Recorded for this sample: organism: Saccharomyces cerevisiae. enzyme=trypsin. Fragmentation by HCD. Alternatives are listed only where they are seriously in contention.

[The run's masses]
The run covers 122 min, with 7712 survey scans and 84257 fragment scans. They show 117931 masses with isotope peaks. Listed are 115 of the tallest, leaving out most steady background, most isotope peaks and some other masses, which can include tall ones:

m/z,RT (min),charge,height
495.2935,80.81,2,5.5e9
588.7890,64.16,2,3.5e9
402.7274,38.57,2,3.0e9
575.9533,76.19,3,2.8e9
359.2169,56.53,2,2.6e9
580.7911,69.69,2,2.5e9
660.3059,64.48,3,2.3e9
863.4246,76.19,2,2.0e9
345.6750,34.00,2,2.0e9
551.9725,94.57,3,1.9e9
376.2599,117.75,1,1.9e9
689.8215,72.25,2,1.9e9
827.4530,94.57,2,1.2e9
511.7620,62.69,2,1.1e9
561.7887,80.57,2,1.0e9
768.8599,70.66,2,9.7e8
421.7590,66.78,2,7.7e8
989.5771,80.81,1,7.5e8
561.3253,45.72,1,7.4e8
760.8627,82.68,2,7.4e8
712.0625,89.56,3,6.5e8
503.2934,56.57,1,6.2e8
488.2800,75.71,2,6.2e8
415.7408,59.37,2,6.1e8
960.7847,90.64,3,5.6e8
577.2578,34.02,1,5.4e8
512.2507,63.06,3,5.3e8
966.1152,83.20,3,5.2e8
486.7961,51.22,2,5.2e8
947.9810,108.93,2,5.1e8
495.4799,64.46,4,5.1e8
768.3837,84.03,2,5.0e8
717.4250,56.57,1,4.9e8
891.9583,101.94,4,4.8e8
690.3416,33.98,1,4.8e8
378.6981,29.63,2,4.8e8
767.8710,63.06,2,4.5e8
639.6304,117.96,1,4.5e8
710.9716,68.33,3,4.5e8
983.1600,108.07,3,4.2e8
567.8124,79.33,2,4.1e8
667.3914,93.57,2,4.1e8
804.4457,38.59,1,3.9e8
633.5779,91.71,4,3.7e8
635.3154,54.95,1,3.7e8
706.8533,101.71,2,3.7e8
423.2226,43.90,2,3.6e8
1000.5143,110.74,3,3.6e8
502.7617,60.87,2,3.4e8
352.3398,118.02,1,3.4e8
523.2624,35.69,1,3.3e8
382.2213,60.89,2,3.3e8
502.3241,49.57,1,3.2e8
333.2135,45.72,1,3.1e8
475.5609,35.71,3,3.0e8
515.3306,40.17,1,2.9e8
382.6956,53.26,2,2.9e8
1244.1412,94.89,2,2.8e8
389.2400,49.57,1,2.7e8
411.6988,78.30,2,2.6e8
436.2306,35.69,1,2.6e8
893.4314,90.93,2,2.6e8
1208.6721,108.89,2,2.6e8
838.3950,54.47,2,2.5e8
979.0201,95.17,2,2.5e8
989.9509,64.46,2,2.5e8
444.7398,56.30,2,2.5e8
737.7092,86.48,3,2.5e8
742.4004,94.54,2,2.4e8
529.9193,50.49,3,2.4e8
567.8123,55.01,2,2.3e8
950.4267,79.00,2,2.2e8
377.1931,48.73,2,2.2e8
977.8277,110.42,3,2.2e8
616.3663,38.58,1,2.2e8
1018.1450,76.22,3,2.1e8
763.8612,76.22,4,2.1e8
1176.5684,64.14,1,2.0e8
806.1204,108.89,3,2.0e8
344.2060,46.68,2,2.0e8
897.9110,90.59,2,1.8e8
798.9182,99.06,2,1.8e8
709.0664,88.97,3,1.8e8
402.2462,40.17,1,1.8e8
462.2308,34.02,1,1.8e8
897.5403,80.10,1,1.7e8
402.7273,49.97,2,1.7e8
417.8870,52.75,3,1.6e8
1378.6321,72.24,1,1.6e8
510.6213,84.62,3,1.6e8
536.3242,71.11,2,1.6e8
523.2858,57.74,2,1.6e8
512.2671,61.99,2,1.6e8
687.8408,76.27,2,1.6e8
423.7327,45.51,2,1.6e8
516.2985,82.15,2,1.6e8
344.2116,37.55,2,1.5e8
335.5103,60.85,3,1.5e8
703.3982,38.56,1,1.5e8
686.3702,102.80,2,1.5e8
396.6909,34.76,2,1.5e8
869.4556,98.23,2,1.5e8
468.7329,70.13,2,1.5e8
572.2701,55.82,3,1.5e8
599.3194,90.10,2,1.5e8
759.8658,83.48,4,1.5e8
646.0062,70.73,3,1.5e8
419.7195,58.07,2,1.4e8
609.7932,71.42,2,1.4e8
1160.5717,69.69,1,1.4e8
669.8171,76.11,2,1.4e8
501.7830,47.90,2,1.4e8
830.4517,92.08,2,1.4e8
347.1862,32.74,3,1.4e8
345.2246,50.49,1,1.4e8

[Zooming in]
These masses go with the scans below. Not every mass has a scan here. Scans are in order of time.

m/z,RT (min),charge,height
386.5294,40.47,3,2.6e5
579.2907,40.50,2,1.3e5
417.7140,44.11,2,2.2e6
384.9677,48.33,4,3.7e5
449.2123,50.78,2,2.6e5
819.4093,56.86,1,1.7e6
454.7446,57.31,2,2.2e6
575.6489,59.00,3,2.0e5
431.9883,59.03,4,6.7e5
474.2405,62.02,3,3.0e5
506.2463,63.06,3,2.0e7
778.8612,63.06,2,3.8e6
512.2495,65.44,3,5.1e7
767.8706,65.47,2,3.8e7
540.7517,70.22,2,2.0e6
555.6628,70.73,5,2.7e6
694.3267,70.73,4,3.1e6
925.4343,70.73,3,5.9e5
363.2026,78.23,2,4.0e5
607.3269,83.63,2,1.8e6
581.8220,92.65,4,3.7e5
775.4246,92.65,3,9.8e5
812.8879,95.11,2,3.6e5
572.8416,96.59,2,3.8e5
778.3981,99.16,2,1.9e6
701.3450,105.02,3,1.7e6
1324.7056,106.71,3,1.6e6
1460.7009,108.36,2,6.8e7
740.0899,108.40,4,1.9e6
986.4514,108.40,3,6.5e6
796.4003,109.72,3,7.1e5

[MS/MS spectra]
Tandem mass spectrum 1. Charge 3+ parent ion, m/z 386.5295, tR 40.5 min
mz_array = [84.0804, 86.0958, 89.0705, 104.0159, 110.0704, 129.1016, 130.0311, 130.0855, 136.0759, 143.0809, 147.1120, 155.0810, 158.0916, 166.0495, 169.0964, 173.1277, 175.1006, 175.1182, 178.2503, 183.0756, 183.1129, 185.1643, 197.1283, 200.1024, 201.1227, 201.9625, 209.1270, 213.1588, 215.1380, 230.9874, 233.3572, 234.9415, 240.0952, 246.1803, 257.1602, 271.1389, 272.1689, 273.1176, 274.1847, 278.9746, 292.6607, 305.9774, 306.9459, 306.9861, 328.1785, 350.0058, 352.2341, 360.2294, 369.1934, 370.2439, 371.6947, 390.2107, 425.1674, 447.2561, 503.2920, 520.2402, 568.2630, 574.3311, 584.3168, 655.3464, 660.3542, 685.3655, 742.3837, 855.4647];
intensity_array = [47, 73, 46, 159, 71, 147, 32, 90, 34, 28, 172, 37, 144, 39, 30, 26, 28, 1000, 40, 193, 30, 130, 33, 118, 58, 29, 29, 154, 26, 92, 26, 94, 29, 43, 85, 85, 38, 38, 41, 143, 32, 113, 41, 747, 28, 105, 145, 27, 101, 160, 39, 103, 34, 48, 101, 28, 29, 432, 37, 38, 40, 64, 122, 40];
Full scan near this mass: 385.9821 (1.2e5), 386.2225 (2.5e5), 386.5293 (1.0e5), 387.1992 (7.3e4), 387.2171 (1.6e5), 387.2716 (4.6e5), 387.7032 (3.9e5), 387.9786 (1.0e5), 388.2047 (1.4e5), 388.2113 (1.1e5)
Peptide call: C[+71.0371]QISAHSNVK (high)
Ions assigned: 147.1120 (y1), 129.1016 (y1-H2O), 742.3837 (y7), 130.0855 (y1-NH3), 86.0958 (L/I immonium), 110.0704 (H immonium), 447.2561 (y4), 84.0804 (K-NH3 immonium), 246.1803 (y2), 855.4647 (y8), 371.6947 (y7²⁺), 655.3464 (y6), 584.3168 (y5), 292.6607 (y5²⁺), 328.1785 (y6²⁺)

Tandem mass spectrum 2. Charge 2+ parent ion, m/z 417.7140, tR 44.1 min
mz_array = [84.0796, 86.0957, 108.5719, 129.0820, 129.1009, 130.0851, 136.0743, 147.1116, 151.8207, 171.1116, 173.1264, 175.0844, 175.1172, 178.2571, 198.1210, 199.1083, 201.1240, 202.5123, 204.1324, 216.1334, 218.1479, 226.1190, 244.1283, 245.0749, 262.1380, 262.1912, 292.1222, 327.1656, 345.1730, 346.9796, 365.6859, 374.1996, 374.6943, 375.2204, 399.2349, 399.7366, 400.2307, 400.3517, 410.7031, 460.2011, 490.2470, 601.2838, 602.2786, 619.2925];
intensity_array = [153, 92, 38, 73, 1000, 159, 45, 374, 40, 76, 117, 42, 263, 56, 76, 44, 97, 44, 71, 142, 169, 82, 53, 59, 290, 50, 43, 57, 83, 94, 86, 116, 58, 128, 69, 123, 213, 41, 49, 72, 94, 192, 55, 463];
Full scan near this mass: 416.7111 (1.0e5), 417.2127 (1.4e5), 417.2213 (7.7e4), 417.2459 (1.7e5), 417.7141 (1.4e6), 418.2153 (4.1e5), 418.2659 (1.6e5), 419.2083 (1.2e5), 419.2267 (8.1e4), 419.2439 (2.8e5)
Peptide call: SKEDIDK (very high)
Ions assigned: 129.1009 (y1-H2O), 619.2925 (y5), 147.1116 (y1), 262.1380 (y2), 601.2838 (y5-H2O), 130.0851 (y1-NH3), 84.0796 (K-NH3 immonium), 216.1334 (b2), 375.2204 (y3), 374.1996 (y6²⁺), 490.2470 (y4), 86.0957 (L/I immonium), 365.6859 (y6-NH3²⁺), 345.1730 (b3), 198.1210 (b2-H2O), 460.2011 (b4), 245.0749 (ED internal), 327.1656 (b3-H2O), 244.1283 (y2-H2O), 199.1083 (b2-NH3)

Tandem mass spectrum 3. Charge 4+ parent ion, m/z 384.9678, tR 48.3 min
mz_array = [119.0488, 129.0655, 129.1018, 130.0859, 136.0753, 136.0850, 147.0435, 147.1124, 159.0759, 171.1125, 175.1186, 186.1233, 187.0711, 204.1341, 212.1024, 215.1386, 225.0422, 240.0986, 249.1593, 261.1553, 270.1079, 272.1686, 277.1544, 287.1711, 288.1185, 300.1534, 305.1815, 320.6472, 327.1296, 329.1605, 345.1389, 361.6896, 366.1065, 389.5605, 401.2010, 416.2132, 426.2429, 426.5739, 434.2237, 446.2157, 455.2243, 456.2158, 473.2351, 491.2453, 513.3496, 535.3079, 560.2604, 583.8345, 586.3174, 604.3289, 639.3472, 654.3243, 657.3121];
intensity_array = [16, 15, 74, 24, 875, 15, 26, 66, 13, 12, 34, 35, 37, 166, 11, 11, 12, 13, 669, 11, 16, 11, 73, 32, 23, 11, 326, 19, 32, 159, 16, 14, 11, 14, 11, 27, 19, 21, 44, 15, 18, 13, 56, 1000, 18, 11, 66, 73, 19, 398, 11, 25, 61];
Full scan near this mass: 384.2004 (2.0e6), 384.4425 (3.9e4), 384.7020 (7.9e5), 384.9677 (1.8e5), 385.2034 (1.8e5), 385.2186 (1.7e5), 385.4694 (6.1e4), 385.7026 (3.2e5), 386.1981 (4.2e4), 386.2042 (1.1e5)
Peptide call: IEQPSRPTDKPLR (low)
Ions assigned: 583.8345 (y10²⁺), 175.1186 (y1), 513.3496 (y4), 389.5605 (y10³⁺), 215.1386 (a2), 535.3079 (y9²⁺), 639.3472 (y11-NH3²⁺)

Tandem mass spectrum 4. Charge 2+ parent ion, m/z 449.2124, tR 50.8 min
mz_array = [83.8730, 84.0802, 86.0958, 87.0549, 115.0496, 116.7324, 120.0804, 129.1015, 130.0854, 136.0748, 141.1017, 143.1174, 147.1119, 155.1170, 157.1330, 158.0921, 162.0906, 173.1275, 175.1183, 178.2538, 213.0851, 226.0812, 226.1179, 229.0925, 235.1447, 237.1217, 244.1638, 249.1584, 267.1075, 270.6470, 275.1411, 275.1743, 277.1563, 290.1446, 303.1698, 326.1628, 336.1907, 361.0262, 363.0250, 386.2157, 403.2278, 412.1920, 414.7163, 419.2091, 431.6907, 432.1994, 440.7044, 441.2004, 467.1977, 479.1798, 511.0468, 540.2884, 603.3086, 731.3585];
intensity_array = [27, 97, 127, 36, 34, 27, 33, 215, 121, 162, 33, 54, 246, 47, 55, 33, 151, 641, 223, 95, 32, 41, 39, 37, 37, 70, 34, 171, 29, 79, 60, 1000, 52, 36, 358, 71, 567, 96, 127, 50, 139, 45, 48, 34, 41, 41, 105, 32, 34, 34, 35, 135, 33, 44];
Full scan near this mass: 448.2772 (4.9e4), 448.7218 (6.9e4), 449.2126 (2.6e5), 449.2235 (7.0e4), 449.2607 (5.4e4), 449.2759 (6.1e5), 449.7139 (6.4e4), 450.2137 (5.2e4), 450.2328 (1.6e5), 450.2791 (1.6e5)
Peptide call: GGNEHIDR (very high)
Ions assigned: 175.1183 (y1), 403.2278 (y3), 540.2884 (y4), 86.0958 (L/I immonium), 270.6470 (y4²⁺), 326.1628 (y5-H2O²⁺), 229.0925 (b3), 290.1446 (y2), 87.0549 (a2), 115.0496 (b2), 158.0921 (y1-NH3)

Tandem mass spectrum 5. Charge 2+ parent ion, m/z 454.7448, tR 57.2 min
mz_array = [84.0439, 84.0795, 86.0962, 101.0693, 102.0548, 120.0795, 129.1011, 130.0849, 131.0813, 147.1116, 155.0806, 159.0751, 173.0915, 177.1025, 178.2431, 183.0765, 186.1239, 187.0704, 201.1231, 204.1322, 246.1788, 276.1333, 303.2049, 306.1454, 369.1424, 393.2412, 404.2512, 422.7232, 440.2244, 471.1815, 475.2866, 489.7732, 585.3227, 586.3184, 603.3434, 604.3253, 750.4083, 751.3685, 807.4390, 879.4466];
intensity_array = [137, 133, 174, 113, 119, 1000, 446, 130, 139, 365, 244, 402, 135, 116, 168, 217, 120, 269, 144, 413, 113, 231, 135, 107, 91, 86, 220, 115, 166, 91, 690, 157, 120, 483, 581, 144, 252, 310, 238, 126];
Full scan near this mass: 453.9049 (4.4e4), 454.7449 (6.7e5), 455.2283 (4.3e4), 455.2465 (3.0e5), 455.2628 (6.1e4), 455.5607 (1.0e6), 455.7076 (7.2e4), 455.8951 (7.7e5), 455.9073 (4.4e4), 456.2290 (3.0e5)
Peptide call: TGFQATVGK (very high)
Ions assigned: 120.0795 (F immonium), 475.2866 (y5), 603.3434 (y6), 586.3184 (y6-NH3), 129.1011 (y1-H2O), 204.1322 (y2), 159.0751 (b2), 147.1116 (y1), 750.4083 (y7), 155.0806 (AT-H2O internal), 807.4390 (y8), 276.1333 (FQ internal), 404.2512 (y4), 201.1231 (TV internal), 131.0813 (a2), 84.0439 (Q-NH3 immonium), 173.0915 (AT internal), 303.2049 (y3), 84.0795 (K-NH3 immonium), 130.0849 (y1-NH3), 186.1239 (y2-H2O), 101.0693 (Q immonium), 306.1454 (b3)

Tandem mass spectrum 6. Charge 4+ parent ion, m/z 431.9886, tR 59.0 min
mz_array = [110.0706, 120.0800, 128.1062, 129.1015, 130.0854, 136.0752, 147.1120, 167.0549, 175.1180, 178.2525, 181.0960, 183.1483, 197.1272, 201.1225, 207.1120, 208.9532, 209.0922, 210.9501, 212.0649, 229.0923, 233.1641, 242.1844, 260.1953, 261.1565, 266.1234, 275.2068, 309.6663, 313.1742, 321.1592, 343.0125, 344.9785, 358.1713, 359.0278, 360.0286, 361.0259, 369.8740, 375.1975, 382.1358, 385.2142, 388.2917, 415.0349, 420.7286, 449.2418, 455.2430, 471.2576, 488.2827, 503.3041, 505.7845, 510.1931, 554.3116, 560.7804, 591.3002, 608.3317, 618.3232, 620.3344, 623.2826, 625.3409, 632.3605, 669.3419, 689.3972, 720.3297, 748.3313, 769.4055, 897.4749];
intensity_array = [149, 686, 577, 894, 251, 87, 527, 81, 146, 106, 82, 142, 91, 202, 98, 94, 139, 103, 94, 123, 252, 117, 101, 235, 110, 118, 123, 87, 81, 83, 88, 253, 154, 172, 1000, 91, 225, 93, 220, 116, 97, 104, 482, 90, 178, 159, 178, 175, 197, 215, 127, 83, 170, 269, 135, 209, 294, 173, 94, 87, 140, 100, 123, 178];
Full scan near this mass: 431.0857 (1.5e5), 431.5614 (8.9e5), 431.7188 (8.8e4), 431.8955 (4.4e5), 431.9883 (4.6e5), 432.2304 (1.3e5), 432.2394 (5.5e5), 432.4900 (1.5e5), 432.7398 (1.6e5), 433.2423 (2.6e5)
Peptide call: FLKNDPLGAHEDIKK (very high)
Ions assigned: 129.1015 (y1-H2O), 120.0800 (F immonium), 147.1120 (y1), 449.2418 (y8²⁺), 618.3232 (b5), 358.1713 (KND internal), 233.1641 (a2), 130.0854 (y1-NH3), 261.1565 (b2), 385.2142 (y6²⁺), 554.3116 (y10²⁺), 503.3041 (b4), 897.4749 (y8), 471.2576 (LKND internal), 505.7845 (y9²⁺), 632.3605 (y5), 110.0706 (H immonium), 769.4055 (y6), 309.6663 (b5²⁺), 275.2068 (y2), 388.2917 (y3), 266.1234 (GAH internal), 420.7286 (y7²⁺), 382.1358 (HED internal), 369.8740 (y10³⁺)

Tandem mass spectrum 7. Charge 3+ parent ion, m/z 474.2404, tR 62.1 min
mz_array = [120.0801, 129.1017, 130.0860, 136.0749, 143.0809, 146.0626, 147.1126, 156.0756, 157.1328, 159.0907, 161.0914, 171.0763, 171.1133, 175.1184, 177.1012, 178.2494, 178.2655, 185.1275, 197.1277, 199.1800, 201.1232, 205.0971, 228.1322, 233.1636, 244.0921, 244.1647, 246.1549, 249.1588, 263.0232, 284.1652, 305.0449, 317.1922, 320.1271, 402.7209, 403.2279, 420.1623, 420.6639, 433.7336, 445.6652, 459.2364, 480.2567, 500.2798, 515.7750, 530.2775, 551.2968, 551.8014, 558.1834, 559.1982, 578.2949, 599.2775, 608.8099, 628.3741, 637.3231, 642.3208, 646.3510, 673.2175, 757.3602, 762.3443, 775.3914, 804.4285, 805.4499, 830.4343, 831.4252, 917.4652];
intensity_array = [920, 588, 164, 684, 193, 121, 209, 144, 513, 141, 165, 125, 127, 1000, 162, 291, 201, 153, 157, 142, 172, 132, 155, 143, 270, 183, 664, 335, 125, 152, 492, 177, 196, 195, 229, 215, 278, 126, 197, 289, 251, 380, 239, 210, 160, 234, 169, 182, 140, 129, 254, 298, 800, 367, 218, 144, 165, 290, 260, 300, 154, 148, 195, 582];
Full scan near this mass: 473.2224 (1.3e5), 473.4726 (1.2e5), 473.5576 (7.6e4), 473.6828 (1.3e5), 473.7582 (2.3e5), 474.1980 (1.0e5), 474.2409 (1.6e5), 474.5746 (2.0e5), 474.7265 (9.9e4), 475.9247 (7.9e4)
Peptide call: FGDAISSDKPIDR (very high)
Ions assigned: 175.1184 (y1), 120.0801 (F immonium), 637.3231 (y12²⁺), 917.4652 (y8), 500.2798 (y4), 628.3741 (y5), 459.2364 (y8²⁺), 244.0921 (GDA internal), 608.8099 (y11²⁺), 515.7750 (y9²⁺), 403.2279 (y3), 320.1271 (b3), 177.1012 (a2), 551.2968 (y10²⁺), 830.4343 (y7), 205.0971 (b2)

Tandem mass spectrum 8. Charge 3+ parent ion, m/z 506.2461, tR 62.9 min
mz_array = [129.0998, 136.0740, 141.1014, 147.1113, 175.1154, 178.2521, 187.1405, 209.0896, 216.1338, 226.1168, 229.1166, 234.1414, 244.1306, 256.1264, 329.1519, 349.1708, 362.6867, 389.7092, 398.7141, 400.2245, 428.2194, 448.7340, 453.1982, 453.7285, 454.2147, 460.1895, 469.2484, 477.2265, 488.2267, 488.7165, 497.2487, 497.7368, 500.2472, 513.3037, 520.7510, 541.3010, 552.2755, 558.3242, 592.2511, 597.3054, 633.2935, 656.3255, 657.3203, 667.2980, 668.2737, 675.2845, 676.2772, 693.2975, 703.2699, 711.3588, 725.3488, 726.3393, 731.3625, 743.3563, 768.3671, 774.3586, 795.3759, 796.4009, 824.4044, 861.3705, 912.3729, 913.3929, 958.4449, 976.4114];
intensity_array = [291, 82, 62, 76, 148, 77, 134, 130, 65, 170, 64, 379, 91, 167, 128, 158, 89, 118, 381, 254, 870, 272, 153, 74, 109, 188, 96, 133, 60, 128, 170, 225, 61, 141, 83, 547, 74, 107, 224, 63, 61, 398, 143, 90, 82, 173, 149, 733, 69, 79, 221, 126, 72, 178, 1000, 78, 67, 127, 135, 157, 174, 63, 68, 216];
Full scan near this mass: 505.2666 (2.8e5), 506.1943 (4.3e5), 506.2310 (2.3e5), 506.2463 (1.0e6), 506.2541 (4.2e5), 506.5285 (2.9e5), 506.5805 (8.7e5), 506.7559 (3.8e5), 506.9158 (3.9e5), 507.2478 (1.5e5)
Peptide call: RDGVLDS[Dehydrated]VTDQDSK (very low); RDGVLDSVT[Dehydrated]DQDSK (very low)
Ions assigned (best match): 428.2194 (b4), 693.2975 (y6), 541.3010 (b5), 656.3255 (b6), 234.1414 (y2), 129.0998 (y1-H2O), 400.2245 (a4), 592.2511 (y5), 725.3488 (b7), 976.4114 (y9), 675.2845 (y6-H2O), 349.1708 (y3), 861.3705 (y8), 676.2772 (y6-NH3), 824.4044 (b8), 477.2265 (y4), 329.1519 (b3), 488.7165 (y9²⁺), 520.7510 (b10²⁺), 774.3586 (y7-H2O), 147.1113 (y1), 216.1338 (y2-H2O), 229.1166 (LD internal), 500.2472 (precursor-H2O³⁺), 633.2935 (b12-H2O²⁺)

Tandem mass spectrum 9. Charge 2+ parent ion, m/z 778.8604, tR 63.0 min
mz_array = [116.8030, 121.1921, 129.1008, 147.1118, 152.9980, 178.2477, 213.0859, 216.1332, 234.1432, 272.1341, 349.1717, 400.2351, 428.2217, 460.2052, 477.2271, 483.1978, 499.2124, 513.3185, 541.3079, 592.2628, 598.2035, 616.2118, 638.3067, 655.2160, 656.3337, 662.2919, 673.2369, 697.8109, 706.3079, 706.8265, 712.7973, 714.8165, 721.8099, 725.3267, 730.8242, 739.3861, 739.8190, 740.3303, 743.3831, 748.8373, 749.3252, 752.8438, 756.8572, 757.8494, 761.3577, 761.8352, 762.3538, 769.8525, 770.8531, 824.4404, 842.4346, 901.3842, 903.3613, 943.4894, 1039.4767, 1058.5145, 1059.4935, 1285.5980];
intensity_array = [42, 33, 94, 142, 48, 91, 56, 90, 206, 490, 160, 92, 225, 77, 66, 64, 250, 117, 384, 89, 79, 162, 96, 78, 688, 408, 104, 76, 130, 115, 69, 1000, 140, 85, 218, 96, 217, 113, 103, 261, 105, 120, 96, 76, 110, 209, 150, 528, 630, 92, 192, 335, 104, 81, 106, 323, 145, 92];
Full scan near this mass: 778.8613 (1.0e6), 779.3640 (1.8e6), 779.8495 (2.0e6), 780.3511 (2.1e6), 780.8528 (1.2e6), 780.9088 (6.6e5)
Peptide call: RDGVLDSVTDQDSK and a sodium ion in place of a proton (+21.982 Da), position not fixed by the fragments (high)
Ions assigned: 656.3337 (b6), 769.8525 (precursor-H2O²⁺), 272.1341 (b2), 662.2919 (b12²⁺), 541.3079 (b5), 901.3842 (y8), 1058.5145 (b10), 499.2124 (y4), 428.2217 (b4), 234.1432 (y2), 842.4346 (b8), 147.1118 (y1), 743.3831 (b7), 129.1008 (y1-H2O), 824.4404 (b8-H2O), 1285.5980 (y12), 216.1332 (y2-H2O), 943.4894 (b9)

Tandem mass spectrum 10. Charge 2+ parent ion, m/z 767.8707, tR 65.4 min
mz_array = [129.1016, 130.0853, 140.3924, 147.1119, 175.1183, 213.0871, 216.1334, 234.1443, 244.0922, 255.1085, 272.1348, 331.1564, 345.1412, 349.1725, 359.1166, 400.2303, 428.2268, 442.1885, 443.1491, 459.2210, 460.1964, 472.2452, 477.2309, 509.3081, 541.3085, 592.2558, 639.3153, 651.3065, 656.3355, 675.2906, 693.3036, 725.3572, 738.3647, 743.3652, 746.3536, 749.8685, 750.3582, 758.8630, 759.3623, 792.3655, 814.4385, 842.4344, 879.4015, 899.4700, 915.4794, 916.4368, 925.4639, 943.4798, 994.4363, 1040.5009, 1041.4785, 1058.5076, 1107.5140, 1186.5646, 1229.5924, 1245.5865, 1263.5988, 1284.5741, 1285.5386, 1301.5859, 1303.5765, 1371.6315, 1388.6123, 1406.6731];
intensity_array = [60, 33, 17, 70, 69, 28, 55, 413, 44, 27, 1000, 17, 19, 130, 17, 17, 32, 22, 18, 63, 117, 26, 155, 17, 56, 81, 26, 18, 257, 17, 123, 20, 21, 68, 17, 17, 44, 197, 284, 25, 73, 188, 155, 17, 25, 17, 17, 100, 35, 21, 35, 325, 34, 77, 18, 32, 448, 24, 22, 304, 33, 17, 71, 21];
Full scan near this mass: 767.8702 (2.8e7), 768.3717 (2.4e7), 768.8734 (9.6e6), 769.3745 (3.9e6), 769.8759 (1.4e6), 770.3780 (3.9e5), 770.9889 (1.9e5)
Relative to scan 9, the neutral mass is about 21.98 Da lighter. The peaks in common include that scan's b5, b6, b7, b8, b9, b10, y1 and y2. Moved by the same mass, divided by the ion's charge: scan 9's b12²⁺ to 651.3065, y4 to 477.2309, y8 to 879.4015, y12 to 1263.5988.
Peptide call: RDGVLDSVTDQDSK (very high)
Ions assigned: 272.1348 (b2), 1263.5988 (y12), 234.1443 (y2), 1058.5076 (b10), 1301.5859 (b12), 759.3623 (precursor-NH3²⁺), 656.3355 (b6), 758.8630 (precursor-H2O²⁺), 842.4344 (b8), 477.2309 (y4), 879.4015 (y8), 349.1725 (y3), 693.3036 (y6), 460.1964 (y4-NH3), 943.4798 (b9), 592.2558 (y5), 1186.5646 (b11), 814.4385 (a8), 1388.6123 (b13), 147.1119 (y1), 743.3652 (b7), 459.2210 (y4-H2O), 129.1016 (y1-H2O), 541.3085 (b5), 216.1334 (y2-H2O), 244.0922 (DQ internal), 994.4363 (y9), 1041.4785 (b10-NH3), 1107.5140 (y10), 130.0853 (y1-NH3), 1245.5865 (y12-H2O), 428.2268 (b4), 255.1085 (b2-NH3), 472.2452 (b9²⁺), 639.3153 (b6-NH3), 792.3655 (y7), 1284.5741 (b12-NH3), 1040.5009 (b10-H2O), 725.3572 (b7-H2O), 345.1412 (TDQ internal), 651.3065 (b12²⁺), 331.1564 (y3-H2O), 400.2303 (a4), 675.2906 (y6-H2O), 925.4639 (b9-H2O), 359.1166 (DQD internal)

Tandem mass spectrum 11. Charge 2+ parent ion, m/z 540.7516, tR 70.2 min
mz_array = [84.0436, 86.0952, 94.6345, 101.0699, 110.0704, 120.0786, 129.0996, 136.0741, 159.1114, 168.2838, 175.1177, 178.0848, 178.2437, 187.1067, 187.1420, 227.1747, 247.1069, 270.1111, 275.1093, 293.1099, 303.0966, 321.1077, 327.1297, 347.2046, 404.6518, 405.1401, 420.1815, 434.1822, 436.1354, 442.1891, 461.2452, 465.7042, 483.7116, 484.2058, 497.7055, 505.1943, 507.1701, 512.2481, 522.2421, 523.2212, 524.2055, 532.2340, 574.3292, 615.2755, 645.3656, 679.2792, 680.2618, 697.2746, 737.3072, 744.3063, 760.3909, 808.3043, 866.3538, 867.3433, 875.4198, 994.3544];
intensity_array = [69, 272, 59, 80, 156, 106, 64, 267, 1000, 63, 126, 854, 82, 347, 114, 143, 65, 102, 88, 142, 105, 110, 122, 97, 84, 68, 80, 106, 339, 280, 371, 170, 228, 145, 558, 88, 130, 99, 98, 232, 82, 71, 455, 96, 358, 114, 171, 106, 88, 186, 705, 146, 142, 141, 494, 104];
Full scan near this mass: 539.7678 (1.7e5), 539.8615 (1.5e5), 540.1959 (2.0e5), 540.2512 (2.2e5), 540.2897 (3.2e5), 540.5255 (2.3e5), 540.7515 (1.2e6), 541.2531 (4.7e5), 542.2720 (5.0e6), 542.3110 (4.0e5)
Peptide call: [Acetyl]-YDDALNATR (high)
Ions assigned: 178.0848 (a1), 760.3909 (y7), 875.4198 (y8), 574.3292 (y5), 461.2452 (y4), 645.3656 (y6), 436.1354 (b3), 86.0952 (L/I immonium), 136.0741 (Y immonium), 293.1099 (a2), 507.1701 (b4), 175.1177 (y1), 321.1077 (b2), 303.0966 (b2-H2O), 347.2046 (y3), 532.2340 (precursor-NH3²⁺)

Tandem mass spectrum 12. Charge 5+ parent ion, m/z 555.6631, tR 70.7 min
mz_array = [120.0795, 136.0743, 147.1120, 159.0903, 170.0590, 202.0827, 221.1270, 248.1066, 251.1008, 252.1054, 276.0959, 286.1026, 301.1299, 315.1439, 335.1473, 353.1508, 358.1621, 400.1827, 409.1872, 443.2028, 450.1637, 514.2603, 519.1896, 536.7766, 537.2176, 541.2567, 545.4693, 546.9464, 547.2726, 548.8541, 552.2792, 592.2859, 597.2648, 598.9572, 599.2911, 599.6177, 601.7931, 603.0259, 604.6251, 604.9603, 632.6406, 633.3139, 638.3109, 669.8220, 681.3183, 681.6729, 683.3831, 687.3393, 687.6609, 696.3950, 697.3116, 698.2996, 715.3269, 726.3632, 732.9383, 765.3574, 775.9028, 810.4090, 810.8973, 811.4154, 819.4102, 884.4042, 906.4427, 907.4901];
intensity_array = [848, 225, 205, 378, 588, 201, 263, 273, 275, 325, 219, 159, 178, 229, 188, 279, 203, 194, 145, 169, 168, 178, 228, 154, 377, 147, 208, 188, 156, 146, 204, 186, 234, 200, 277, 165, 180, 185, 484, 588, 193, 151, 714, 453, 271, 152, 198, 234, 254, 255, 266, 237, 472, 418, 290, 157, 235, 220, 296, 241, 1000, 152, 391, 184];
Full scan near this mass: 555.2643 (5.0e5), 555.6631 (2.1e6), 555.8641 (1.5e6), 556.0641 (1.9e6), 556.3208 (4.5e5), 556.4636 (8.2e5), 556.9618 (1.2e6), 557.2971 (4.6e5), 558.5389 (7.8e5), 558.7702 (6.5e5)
Peptide call: WQQGNTFTC[+71.0371]SVLHEGLHNHHTEK (high)
Ions assigned: 819.4102 (y14²⁺), 120.0795 (F immonium), 638.3109 (y16³⁺), 604.9603 (y15³⁺+i), 604.6251 (y15³⁺), 715.3269 (b6), 669.8220 (y11²⁺), 726.3632 (y12²⁺), 906.4427 (y15²⁺), 159.0903 (W immonium), 810.8973 (y14-NH3²⁺), 697.3116 (b6-H2O), 698.2996 (b6-NH3), 775.9028 (y13²⁺), 687.3393 (y17³⁺), 315.1439 (b2), 810.4090 (y14-H2O²⁺), 147.1120 (y1), 592.2859 (y10-H2O²⁺), 514.2603 (y4), 443.2028 (b3), 765.3574 (y6), 536.7766 (y9²⁺), 884.4042 (y7-H2O), 633.3139 (y5-H2O)

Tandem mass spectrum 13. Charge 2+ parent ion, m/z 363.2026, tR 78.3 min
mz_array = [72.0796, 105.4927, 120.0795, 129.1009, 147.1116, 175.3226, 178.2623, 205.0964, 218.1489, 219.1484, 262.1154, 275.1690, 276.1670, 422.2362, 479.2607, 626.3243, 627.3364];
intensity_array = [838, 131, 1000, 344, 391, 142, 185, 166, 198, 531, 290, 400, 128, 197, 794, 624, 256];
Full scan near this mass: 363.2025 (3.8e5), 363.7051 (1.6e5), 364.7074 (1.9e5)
Peptide call: VFGFGAK (very high)
Ions assigned: 120.0795 (F immonium), 72.0796 (V immonium), 479.2607 (y5), 626.3243 (y6), 219.1484 (a2), 275.1690 (y3), 147.1116 (y1), 129.1009 (y1-H2O), 262.1154 (GFG internal), 218.1489 (y2), 422.2362 (y4), 205.0964 (FG internal), 276.1670 (a3)

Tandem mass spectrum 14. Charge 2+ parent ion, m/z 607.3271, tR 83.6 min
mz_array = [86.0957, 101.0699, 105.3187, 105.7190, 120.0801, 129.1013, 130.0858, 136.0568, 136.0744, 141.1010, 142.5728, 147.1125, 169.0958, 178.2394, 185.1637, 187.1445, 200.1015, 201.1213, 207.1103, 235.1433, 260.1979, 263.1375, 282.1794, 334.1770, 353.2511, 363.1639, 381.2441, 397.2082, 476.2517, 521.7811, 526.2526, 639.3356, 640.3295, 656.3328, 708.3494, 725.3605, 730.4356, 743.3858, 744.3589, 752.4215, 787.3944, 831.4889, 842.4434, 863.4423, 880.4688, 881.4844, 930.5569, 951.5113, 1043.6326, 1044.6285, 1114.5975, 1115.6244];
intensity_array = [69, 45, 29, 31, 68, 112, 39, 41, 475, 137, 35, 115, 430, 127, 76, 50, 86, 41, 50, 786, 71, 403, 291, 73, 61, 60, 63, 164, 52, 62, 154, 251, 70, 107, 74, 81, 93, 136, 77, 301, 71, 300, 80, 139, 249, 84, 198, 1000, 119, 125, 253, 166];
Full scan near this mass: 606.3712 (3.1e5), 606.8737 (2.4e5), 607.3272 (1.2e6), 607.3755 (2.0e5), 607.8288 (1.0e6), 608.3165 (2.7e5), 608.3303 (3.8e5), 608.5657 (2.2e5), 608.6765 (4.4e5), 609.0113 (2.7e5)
Peptide call: VYAQLLESYK (very high)
Ions assigned: 951.5113 (y8), 235.1433 (a2), 136.0744 (Y immonium), 263.1375 (b2), 752.4215 (y6), 1114.5975 (y9), 639.3356 (y5), 880.4688 (y7), 397.2082 (y3), 526.2526 (y4), 863.4423 (y7-NH3), 147.1125 (y1), 129.1013 (y1-H2O), 200.1015 (AQ internal), 334.1770 (b3), 86.0957 (L/I immonium), 363.1639 (YAQ internal), 476.2517 (y8²⁺), 101.0699 (Q immonium), 130.0858 (y1-NH3)

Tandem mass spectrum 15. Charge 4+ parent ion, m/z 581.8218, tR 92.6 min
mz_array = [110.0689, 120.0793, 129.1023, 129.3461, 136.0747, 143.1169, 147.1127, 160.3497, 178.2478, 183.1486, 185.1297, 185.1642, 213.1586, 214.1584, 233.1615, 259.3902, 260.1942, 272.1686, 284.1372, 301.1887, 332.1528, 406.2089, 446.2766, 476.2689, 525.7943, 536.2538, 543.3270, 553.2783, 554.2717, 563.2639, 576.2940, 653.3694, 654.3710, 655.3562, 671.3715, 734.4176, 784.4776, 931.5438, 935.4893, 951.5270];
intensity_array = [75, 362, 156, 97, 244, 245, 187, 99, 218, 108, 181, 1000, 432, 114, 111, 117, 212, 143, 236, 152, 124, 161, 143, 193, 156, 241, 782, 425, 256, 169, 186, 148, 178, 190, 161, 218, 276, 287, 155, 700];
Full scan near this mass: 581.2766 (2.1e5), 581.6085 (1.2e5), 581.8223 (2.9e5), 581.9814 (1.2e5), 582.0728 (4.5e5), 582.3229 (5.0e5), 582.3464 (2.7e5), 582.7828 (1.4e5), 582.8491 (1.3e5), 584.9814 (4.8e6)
Peptide call: VILESHSKPTDSVFLQPWIK (high)
Ions assigned: 185.1642 (a2), 543.3270 (y4), 213.1586 (b2), 120.0793 (F immonium), 931.5438 (y7), 784.4776 (y6), 284.1372 (PW internal), 260.1942 (y2), 147.1127 (y1), 654.3710 (y5-NH3), 129.1023 (y1-H2O), 935.4893 (y16²⁺), 272.1686 (y4²⁺), 446.2766 (y3), 110.0689 (H immonium)

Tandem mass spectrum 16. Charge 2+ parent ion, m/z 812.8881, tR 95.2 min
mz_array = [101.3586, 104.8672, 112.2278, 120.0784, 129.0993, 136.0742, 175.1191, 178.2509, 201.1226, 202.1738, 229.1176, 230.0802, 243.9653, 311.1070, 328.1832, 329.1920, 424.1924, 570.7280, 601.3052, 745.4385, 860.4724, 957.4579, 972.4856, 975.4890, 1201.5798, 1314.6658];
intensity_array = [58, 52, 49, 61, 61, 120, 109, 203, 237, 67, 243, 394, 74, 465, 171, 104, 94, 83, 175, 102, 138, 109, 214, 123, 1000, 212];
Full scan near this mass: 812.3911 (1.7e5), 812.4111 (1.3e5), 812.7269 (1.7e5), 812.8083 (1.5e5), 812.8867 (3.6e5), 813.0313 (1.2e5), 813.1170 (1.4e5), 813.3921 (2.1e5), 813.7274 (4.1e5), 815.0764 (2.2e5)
Peptide call: YM[Oxidation]LPEDDSAIIWR (very high)
Ions assigned: 1201.5798 (y10), 311.1070 (b2), 1314.6658 (y11), 601.3052 (y10²⁺), 860.4724 (y7), 975.4890 (y8), 136.0742 (Y immonium), 175.1191 (y1), 745.4385 (y6), 424.1924 (b3)

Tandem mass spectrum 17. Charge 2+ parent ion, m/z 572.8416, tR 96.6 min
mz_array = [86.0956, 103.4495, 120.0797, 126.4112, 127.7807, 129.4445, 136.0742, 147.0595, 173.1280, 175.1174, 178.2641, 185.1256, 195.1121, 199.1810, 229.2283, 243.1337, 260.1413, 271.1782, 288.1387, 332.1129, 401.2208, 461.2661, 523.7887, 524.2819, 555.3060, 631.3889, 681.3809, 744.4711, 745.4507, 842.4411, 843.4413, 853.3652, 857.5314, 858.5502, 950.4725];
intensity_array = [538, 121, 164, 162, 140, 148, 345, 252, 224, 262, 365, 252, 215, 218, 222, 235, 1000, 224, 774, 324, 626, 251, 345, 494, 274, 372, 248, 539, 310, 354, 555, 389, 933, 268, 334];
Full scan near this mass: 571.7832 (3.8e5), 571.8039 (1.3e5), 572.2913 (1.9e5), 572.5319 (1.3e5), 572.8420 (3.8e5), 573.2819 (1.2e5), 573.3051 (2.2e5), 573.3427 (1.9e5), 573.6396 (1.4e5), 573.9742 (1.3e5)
Peptide call: C[+71.0371]LILGLGSIGK (high)
Ions assigned: 260.1413 (a2), 857.5314 (y9), 288.1387 (b2), 401.2208 (b3), 744.4711 (y8), 86.0956 (L/I immonium), 631.3889 (y7), 147.0595 (a1), 461.2661 (y5)

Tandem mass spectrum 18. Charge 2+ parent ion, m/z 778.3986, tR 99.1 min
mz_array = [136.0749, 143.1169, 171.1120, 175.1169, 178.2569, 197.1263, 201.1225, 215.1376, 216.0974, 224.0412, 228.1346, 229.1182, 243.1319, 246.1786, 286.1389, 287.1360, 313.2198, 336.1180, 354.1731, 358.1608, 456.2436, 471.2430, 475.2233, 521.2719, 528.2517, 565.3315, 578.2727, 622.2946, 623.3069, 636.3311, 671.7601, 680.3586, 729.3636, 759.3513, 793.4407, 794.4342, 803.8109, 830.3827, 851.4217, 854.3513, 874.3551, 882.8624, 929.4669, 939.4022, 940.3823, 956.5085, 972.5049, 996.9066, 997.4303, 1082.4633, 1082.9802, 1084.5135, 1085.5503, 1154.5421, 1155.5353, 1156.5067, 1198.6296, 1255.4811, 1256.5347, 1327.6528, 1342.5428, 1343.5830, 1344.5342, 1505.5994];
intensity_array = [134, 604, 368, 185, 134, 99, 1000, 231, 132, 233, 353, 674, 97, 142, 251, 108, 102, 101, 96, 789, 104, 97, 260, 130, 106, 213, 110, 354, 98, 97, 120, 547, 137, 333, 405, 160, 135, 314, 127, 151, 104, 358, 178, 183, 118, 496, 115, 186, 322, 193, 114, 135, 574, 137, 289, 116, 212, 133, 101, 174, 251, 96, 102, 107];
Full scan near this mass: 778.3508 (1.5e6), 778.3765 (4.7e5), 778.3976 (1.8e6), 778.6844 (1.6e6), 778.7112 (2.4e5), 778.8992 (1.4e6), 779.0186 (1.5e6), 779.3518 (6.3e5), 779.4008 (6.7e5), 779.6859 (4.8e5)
Peptide call: DIEIEYIN[Deamidated]GYVVK (very high)
Ions assigned: 201.1225 (a2), 358.1608 (b3), 229.1182 (b2), 1085.5503 (y9), 680.3586 (y6), 956.5085 (y8), 793.4407 (y7), 286.1389 (IN[Deamidated]G internal), 565.3315 (y5), 1198.6296 (y10), 1327.6528 (y11), 246.1786 (y2), 136.0749 (Y immonium), 336.1180 (N[Deamidated]GY internal), 471.2430 (b4)

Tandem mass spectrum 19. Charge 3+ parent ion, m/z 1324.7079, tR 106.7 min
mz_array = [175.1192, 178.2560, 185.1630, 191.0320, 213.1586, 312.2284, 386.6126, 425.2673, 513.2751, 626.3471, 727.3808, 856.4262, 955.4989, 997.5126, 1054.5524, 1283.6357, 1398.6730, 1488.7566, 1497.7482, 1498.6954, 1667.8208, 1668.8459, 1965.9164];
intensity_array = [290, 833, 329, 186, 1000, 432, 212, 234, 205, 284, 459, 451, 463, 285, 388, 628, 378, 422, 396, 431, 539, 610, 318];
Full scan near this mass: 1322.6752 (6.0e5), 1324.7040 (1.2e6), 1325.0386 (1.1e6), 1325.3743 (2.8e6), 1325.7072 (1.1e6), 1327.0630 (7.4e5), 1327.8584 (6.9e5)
Peptide call: VLVVGAGGLGC[+71.0371]PALPYLAGAGVGQIGIVDNDVVETSNLHR (high)
Ions assigned: 213.1586 (b2), 1283.6357 (y11), 1667.8208 (y15), 955.4989 (y8), 727.3808 (y6), 856.4262 (y7), 312.2284 (b3), 1497.7482 (y13), 1054.5524 (y9), 1398.6730 (y12), 185.1630 (a2), 175.1192 (y1), 626.3471 (y5), 425.2673 (y3)

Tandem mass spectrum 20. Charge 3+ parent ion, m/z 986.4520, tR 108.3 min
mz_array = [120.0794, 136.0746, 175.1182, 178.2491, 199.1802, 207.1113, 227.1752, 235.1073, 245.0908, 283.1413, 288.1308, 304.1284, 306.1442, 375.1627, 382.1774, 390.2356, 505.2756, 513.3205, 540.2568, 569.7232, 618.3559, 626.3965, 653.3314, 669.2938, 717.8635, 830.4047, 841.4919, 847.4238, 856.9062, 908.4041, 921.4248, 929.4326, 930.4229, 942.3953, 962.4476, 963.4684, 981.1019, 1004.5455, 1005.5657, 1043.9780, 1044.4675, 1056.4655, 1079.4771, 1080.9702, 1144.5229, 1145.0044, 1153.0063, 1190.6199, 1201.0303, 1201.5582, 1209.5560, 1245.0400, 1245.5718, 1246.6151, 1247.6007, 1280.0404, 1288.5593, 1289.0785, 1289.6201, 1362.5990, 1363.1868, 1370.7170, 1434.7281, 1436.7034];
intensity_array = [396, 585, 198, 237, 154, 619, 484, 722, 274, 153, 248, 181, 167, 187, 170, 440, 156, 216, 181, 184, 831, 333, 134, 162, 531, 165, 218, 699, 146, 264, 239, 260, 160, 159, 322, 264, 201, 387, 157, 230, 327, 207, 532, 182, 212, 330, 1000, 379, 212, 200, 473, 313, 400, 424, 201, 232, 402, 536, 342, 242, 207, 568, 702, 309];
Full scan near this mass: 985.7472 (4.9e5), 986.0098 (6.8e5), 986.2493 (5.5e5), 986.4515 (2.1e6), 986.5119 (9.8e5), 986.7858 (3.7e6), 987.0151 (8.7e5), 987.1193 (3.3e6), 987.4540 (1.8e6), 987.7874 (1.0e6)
Peptide call: YAFSALFANDNLFAQGNIDNDLSVSGR and a calcium ion in place of two protons (+37.947 Da), position not fixed by the fragments (low)
Ions assigned: 1153.0063 (y21²⁺), 618.3559 (y6), 235.1073 (b2), 847.4238 (y8), 207.1113 (a2), 136.0746 (Y immonium), 1079.4771 (y20²⁺), 1209.5560 (y22²⁺), 1246.6151 (y12), 120.0794 (F immonium), 962.4476 (y9), 1043.9780 (y19²⁺), 1201.0303 (y22-NH3²⁺), 175.1182 (y1), 382.1774 (b3), 306.1442 (AFS internal), 830.4047 (y8-NH3), 505.2756 (y5), 653.3314 (b6)

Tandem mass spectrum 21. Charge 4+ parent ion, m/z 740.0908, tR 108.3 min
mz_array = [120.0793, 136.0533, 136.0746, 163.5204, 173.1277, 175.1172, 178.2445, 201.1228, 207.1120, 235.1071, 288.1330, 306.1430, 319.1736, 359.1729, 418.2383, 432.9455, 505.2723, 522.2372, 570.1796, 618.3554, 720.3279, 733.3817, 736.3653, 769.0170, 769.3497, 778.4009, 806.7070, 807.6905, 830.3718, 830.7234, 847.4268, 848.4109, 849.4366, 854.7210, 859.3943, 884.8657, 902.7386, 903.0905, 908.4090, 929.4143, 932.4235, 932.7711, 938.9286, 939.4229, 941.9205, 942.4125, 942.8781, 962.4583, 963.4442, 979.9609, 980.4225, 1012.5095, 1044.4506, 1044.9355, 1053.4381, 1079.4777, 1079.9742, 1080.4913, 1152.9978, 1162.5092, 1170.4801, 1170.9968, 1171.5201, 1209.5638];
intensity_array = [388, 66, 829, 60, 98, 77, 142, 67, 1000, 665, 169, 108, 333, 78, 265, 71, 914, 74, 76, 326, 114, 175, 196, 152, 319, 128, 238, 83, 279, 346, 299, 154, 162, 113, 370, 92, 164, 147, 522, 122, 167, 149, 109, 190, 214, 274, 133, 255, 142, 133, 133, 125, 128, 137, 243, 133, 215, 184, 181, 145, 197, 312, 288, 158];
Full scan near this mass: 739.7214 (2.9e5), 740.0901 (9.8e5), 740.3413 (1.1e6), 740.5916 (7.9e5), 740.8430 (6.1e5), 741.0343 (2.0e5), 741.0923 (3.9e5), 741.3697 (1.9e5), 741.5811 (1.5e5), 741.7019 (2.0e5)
Peptide call: YAFSALFANDNLFAQGNIDNDLSVSGR, carrying a calcium ion in place of two protons (+37.947 Da) at an undetermined site (low)
Ions assigned: 207.1120 (a2), 505.2723 (y5), 136.0746 (Y immonium), 235.1071 (b2), 120.0793 (F immonium), 319.1736 (y3), 618.3554 (y6), 847.4268 (y8), 418.2383 (y4), 962.4583 (y9), 1079.9742 (y20²⁺+i), 1152.9978 (y21²⁺), 733.3817 (y7), 288.1330 (AFS-H2O internal), 1209.5638 (y22²⁺), 1079.4777 (y20²⁺), 306.1430 (AFS internal), 173.1277 (LS-CO internal), 175.1172 (y1), 522.2372 (b5-H2O), 201.1228 (LS internal)

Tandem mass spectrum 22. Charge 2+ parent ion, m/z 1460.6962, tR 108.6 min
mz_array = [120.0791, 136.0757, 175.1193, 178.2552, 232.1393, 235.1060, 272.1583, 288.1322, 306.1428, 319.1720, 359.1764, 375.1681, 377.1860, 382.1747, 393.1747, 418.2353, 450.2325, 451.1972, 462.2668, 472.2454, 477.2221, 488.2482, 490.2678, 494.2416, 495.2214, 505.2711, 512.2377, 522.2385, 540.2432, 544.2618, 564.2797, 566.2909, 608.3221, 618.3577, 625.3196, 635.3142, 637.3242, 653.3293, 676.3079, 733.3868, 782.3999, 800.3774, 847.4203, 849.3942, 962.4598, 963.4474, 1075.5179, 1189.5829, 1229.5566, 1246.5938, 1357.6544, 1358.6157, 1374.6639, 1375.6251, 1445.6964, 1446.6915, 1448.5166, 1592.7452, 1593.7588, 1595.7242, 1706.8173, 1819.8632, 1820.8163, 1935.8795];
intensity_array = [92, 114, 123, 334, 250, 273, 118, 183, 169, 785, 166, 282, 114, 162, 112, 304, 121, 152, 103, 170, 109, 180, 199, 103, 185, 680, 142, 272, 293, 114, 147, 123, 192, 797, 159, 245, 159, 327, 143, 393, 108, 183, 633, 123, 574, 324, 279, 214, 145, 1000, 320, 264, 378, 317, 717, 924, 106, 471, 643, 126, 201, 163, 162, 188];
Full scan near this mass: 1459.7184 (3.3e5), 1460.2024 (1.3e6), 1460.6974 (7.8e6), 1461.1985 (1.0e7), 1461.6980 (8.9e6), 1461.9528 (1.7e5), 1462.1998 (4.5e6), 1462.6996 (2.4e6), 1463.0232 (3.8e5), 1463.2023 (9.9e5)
Peptide call: YAFSALFANDNLFAQGNIDNDLSVSGR as its M+1 isotope (low); YAFSALFAN[Deamidated]DNLFAQGNIDNDLSVSGR (very low); YAFSALFANDN[Deamidated]LFAQGNIDNDLSVSGR (very low); YAFSALFANDNLFAQ[Deamidated]GNIDNDLSVSGR (very low)
Ions assigned (best match): 1246.5938 (y12), 1446.6915 (y14+i), 618.3577 (y6), 319.1720 (y3), 1445.6964 (y14), 505.2711 (y5), 1593.7588 (y15+i), 847.4203 (y8), 962.4598 (y9), 1592.7452 (y15), 733.3868 (y7), 1374.6639 (y13), 653.3293 (b6), 1357.6544 (y13-NH3), 418.2353 (y4), 540.2432 (b5), 1075.5179 (y10), 235.1060 (b2), 522.2385 (b5-H2O), 232.1393 (y2), 635.3142 (b6-H2O), 1189.5829 (y11), 288.1322 (AFS-H2O internal), 488.2482 (y5-NH3), 306.1428 (AFS internal), 1819.8632 (y17), 382.1747 (b3), 451.1972 (b4-H2O), 1229.5566 (y12-NH3), 175.1193 (y1), 272.1583 (SAL internal), 136.0757 (Y immonium), 782.3999 (b7-H2O), 120.0791 (F immonium)

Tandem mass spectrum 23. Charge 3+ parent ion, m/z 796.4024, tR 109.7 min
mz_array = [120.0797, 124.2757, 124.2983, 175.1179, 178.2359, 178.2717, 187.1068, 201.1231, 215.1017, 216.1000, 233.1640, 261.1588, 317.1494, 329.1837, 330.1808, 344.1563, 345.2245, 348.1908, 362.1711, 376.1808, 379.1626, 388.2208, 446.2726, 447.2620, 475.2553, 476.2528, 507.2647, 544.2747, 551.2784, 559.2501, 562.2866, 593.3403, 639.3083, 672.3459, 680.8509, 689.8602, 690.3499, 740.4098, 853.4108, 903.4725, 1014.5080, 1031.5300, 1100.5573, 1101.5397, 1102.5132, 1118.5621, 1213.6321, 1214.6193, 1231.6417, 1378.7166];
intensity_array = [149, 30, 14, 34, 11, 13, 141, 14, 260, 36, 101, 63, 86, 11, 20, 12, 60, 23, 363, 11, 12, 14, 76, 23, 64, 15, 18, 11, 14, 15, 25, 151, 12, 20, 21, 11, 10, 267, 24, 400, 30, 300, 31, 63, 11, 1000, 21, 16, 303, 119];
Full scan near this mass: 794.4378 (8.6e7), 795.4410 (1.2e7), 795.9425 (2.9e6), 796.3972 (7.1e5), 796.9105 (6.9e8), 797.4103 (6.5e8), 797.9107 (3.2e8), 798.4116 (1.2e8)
Peptide call: KSNVNDNGVNLEKQVANDVNSK as its M+1 isotope (low); KSNVN[Deamidated]DNGVNLEKQVANDVNSK (very low); KSNVNDN[Deamidated]GVNLEKQVANDVNSK (very low)
Ions assigned (best match): 1231.6417 (y11), 562.2866 (y5), 348.1908 (y3), 447.2620 (y4), 1213.6321 (y11-H2O), 330.1808 (b3), 1214.6193 (y11-NH3), 544.2747 (y5-H2O)

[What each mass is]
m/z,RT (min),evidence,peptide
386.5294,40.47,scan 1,C[+71.0371]QISAHSNVK
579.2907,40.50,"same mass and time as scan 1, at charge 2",C[+71.0371]QISAHSNVK
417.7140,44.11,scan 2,SKEDIDK
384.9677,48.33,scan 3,IEQPSRPTDKPLR (only a guess)
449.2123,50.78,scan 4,GGNEHIDR
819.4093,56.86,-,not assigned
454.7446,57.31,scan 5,TGFQATVGK
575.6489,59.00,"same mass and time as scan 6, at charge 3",FLKNDPLGAHEDIKK
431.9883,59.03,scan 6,FLKNDPLGAHEDIKK
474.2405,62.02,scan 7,FGDAISSDKPIDR
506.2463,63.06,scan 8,RDGVLDS[Dehydrated]VTDQDSK (only a guess)
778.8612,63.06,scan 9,"RDGVLDSVTDQDSK, carrying a sodium ion in place of a proton (+21.982 Da) at an undetermined site"
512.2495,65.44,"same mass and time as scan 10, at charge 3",RDGVLDSVTDQDSK
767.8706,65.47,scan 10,RDGVLDSVTDQDSK
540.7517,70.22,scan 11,[Acetyl]-YDDALNATR
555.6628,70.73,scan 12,WQQGNTFTC[+71.0371]SVLHEGLHNHHTEK
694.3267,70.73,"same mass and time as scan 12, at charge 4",WQQGNTFTC[+71.0371]SVLHEGLHNHHTEK
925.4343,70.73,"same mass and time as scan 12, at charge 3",WQQGNTFTC[+71.0371]SVLHEGLHNHHTEK
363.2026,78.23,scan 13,VFGFGAK
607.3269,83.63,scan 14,VYAQLLESYK
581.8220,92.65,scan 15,VILESHSKPTDSVFLQPWIK
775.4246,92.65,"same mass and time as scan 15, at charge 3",VILESHSKPTDSVFLQPWIK
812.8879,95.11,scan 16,YM[Oxidation]LPEDDSAIIWR
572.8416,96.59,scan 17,C[+71.0371]LILGLGSIGK
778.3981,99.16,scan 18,DIEIEYIN[Deamidated]GYVVK
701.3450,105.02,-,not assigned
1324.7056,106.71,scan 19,VLVVGAGGLGC[+71.0371]PALPYLAGAGVGQIGIVDNDVVETSNLHR
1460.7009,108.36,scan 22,YAFSALFANDNLFAQGNIDNDLSVSGR as its M+1 isotope (modification uncertain)
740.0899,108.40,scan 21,"YAFSALFANDNLFAQGNIDNDLSVSGR plus a calcium ion in place of two protons (+37.947 Da), site not determined (only a guess)"
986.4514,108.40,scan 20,"YAFSALFANDNLFAQGNIDNDLSVSGR and a calcium ion in place of two protons (+37.947 Da), position not fixed by the fragments (only a guess)"
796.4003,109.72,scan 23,KSNVNDNGVNLEKQVANDVNSK as its M+1 isotope (only a guess)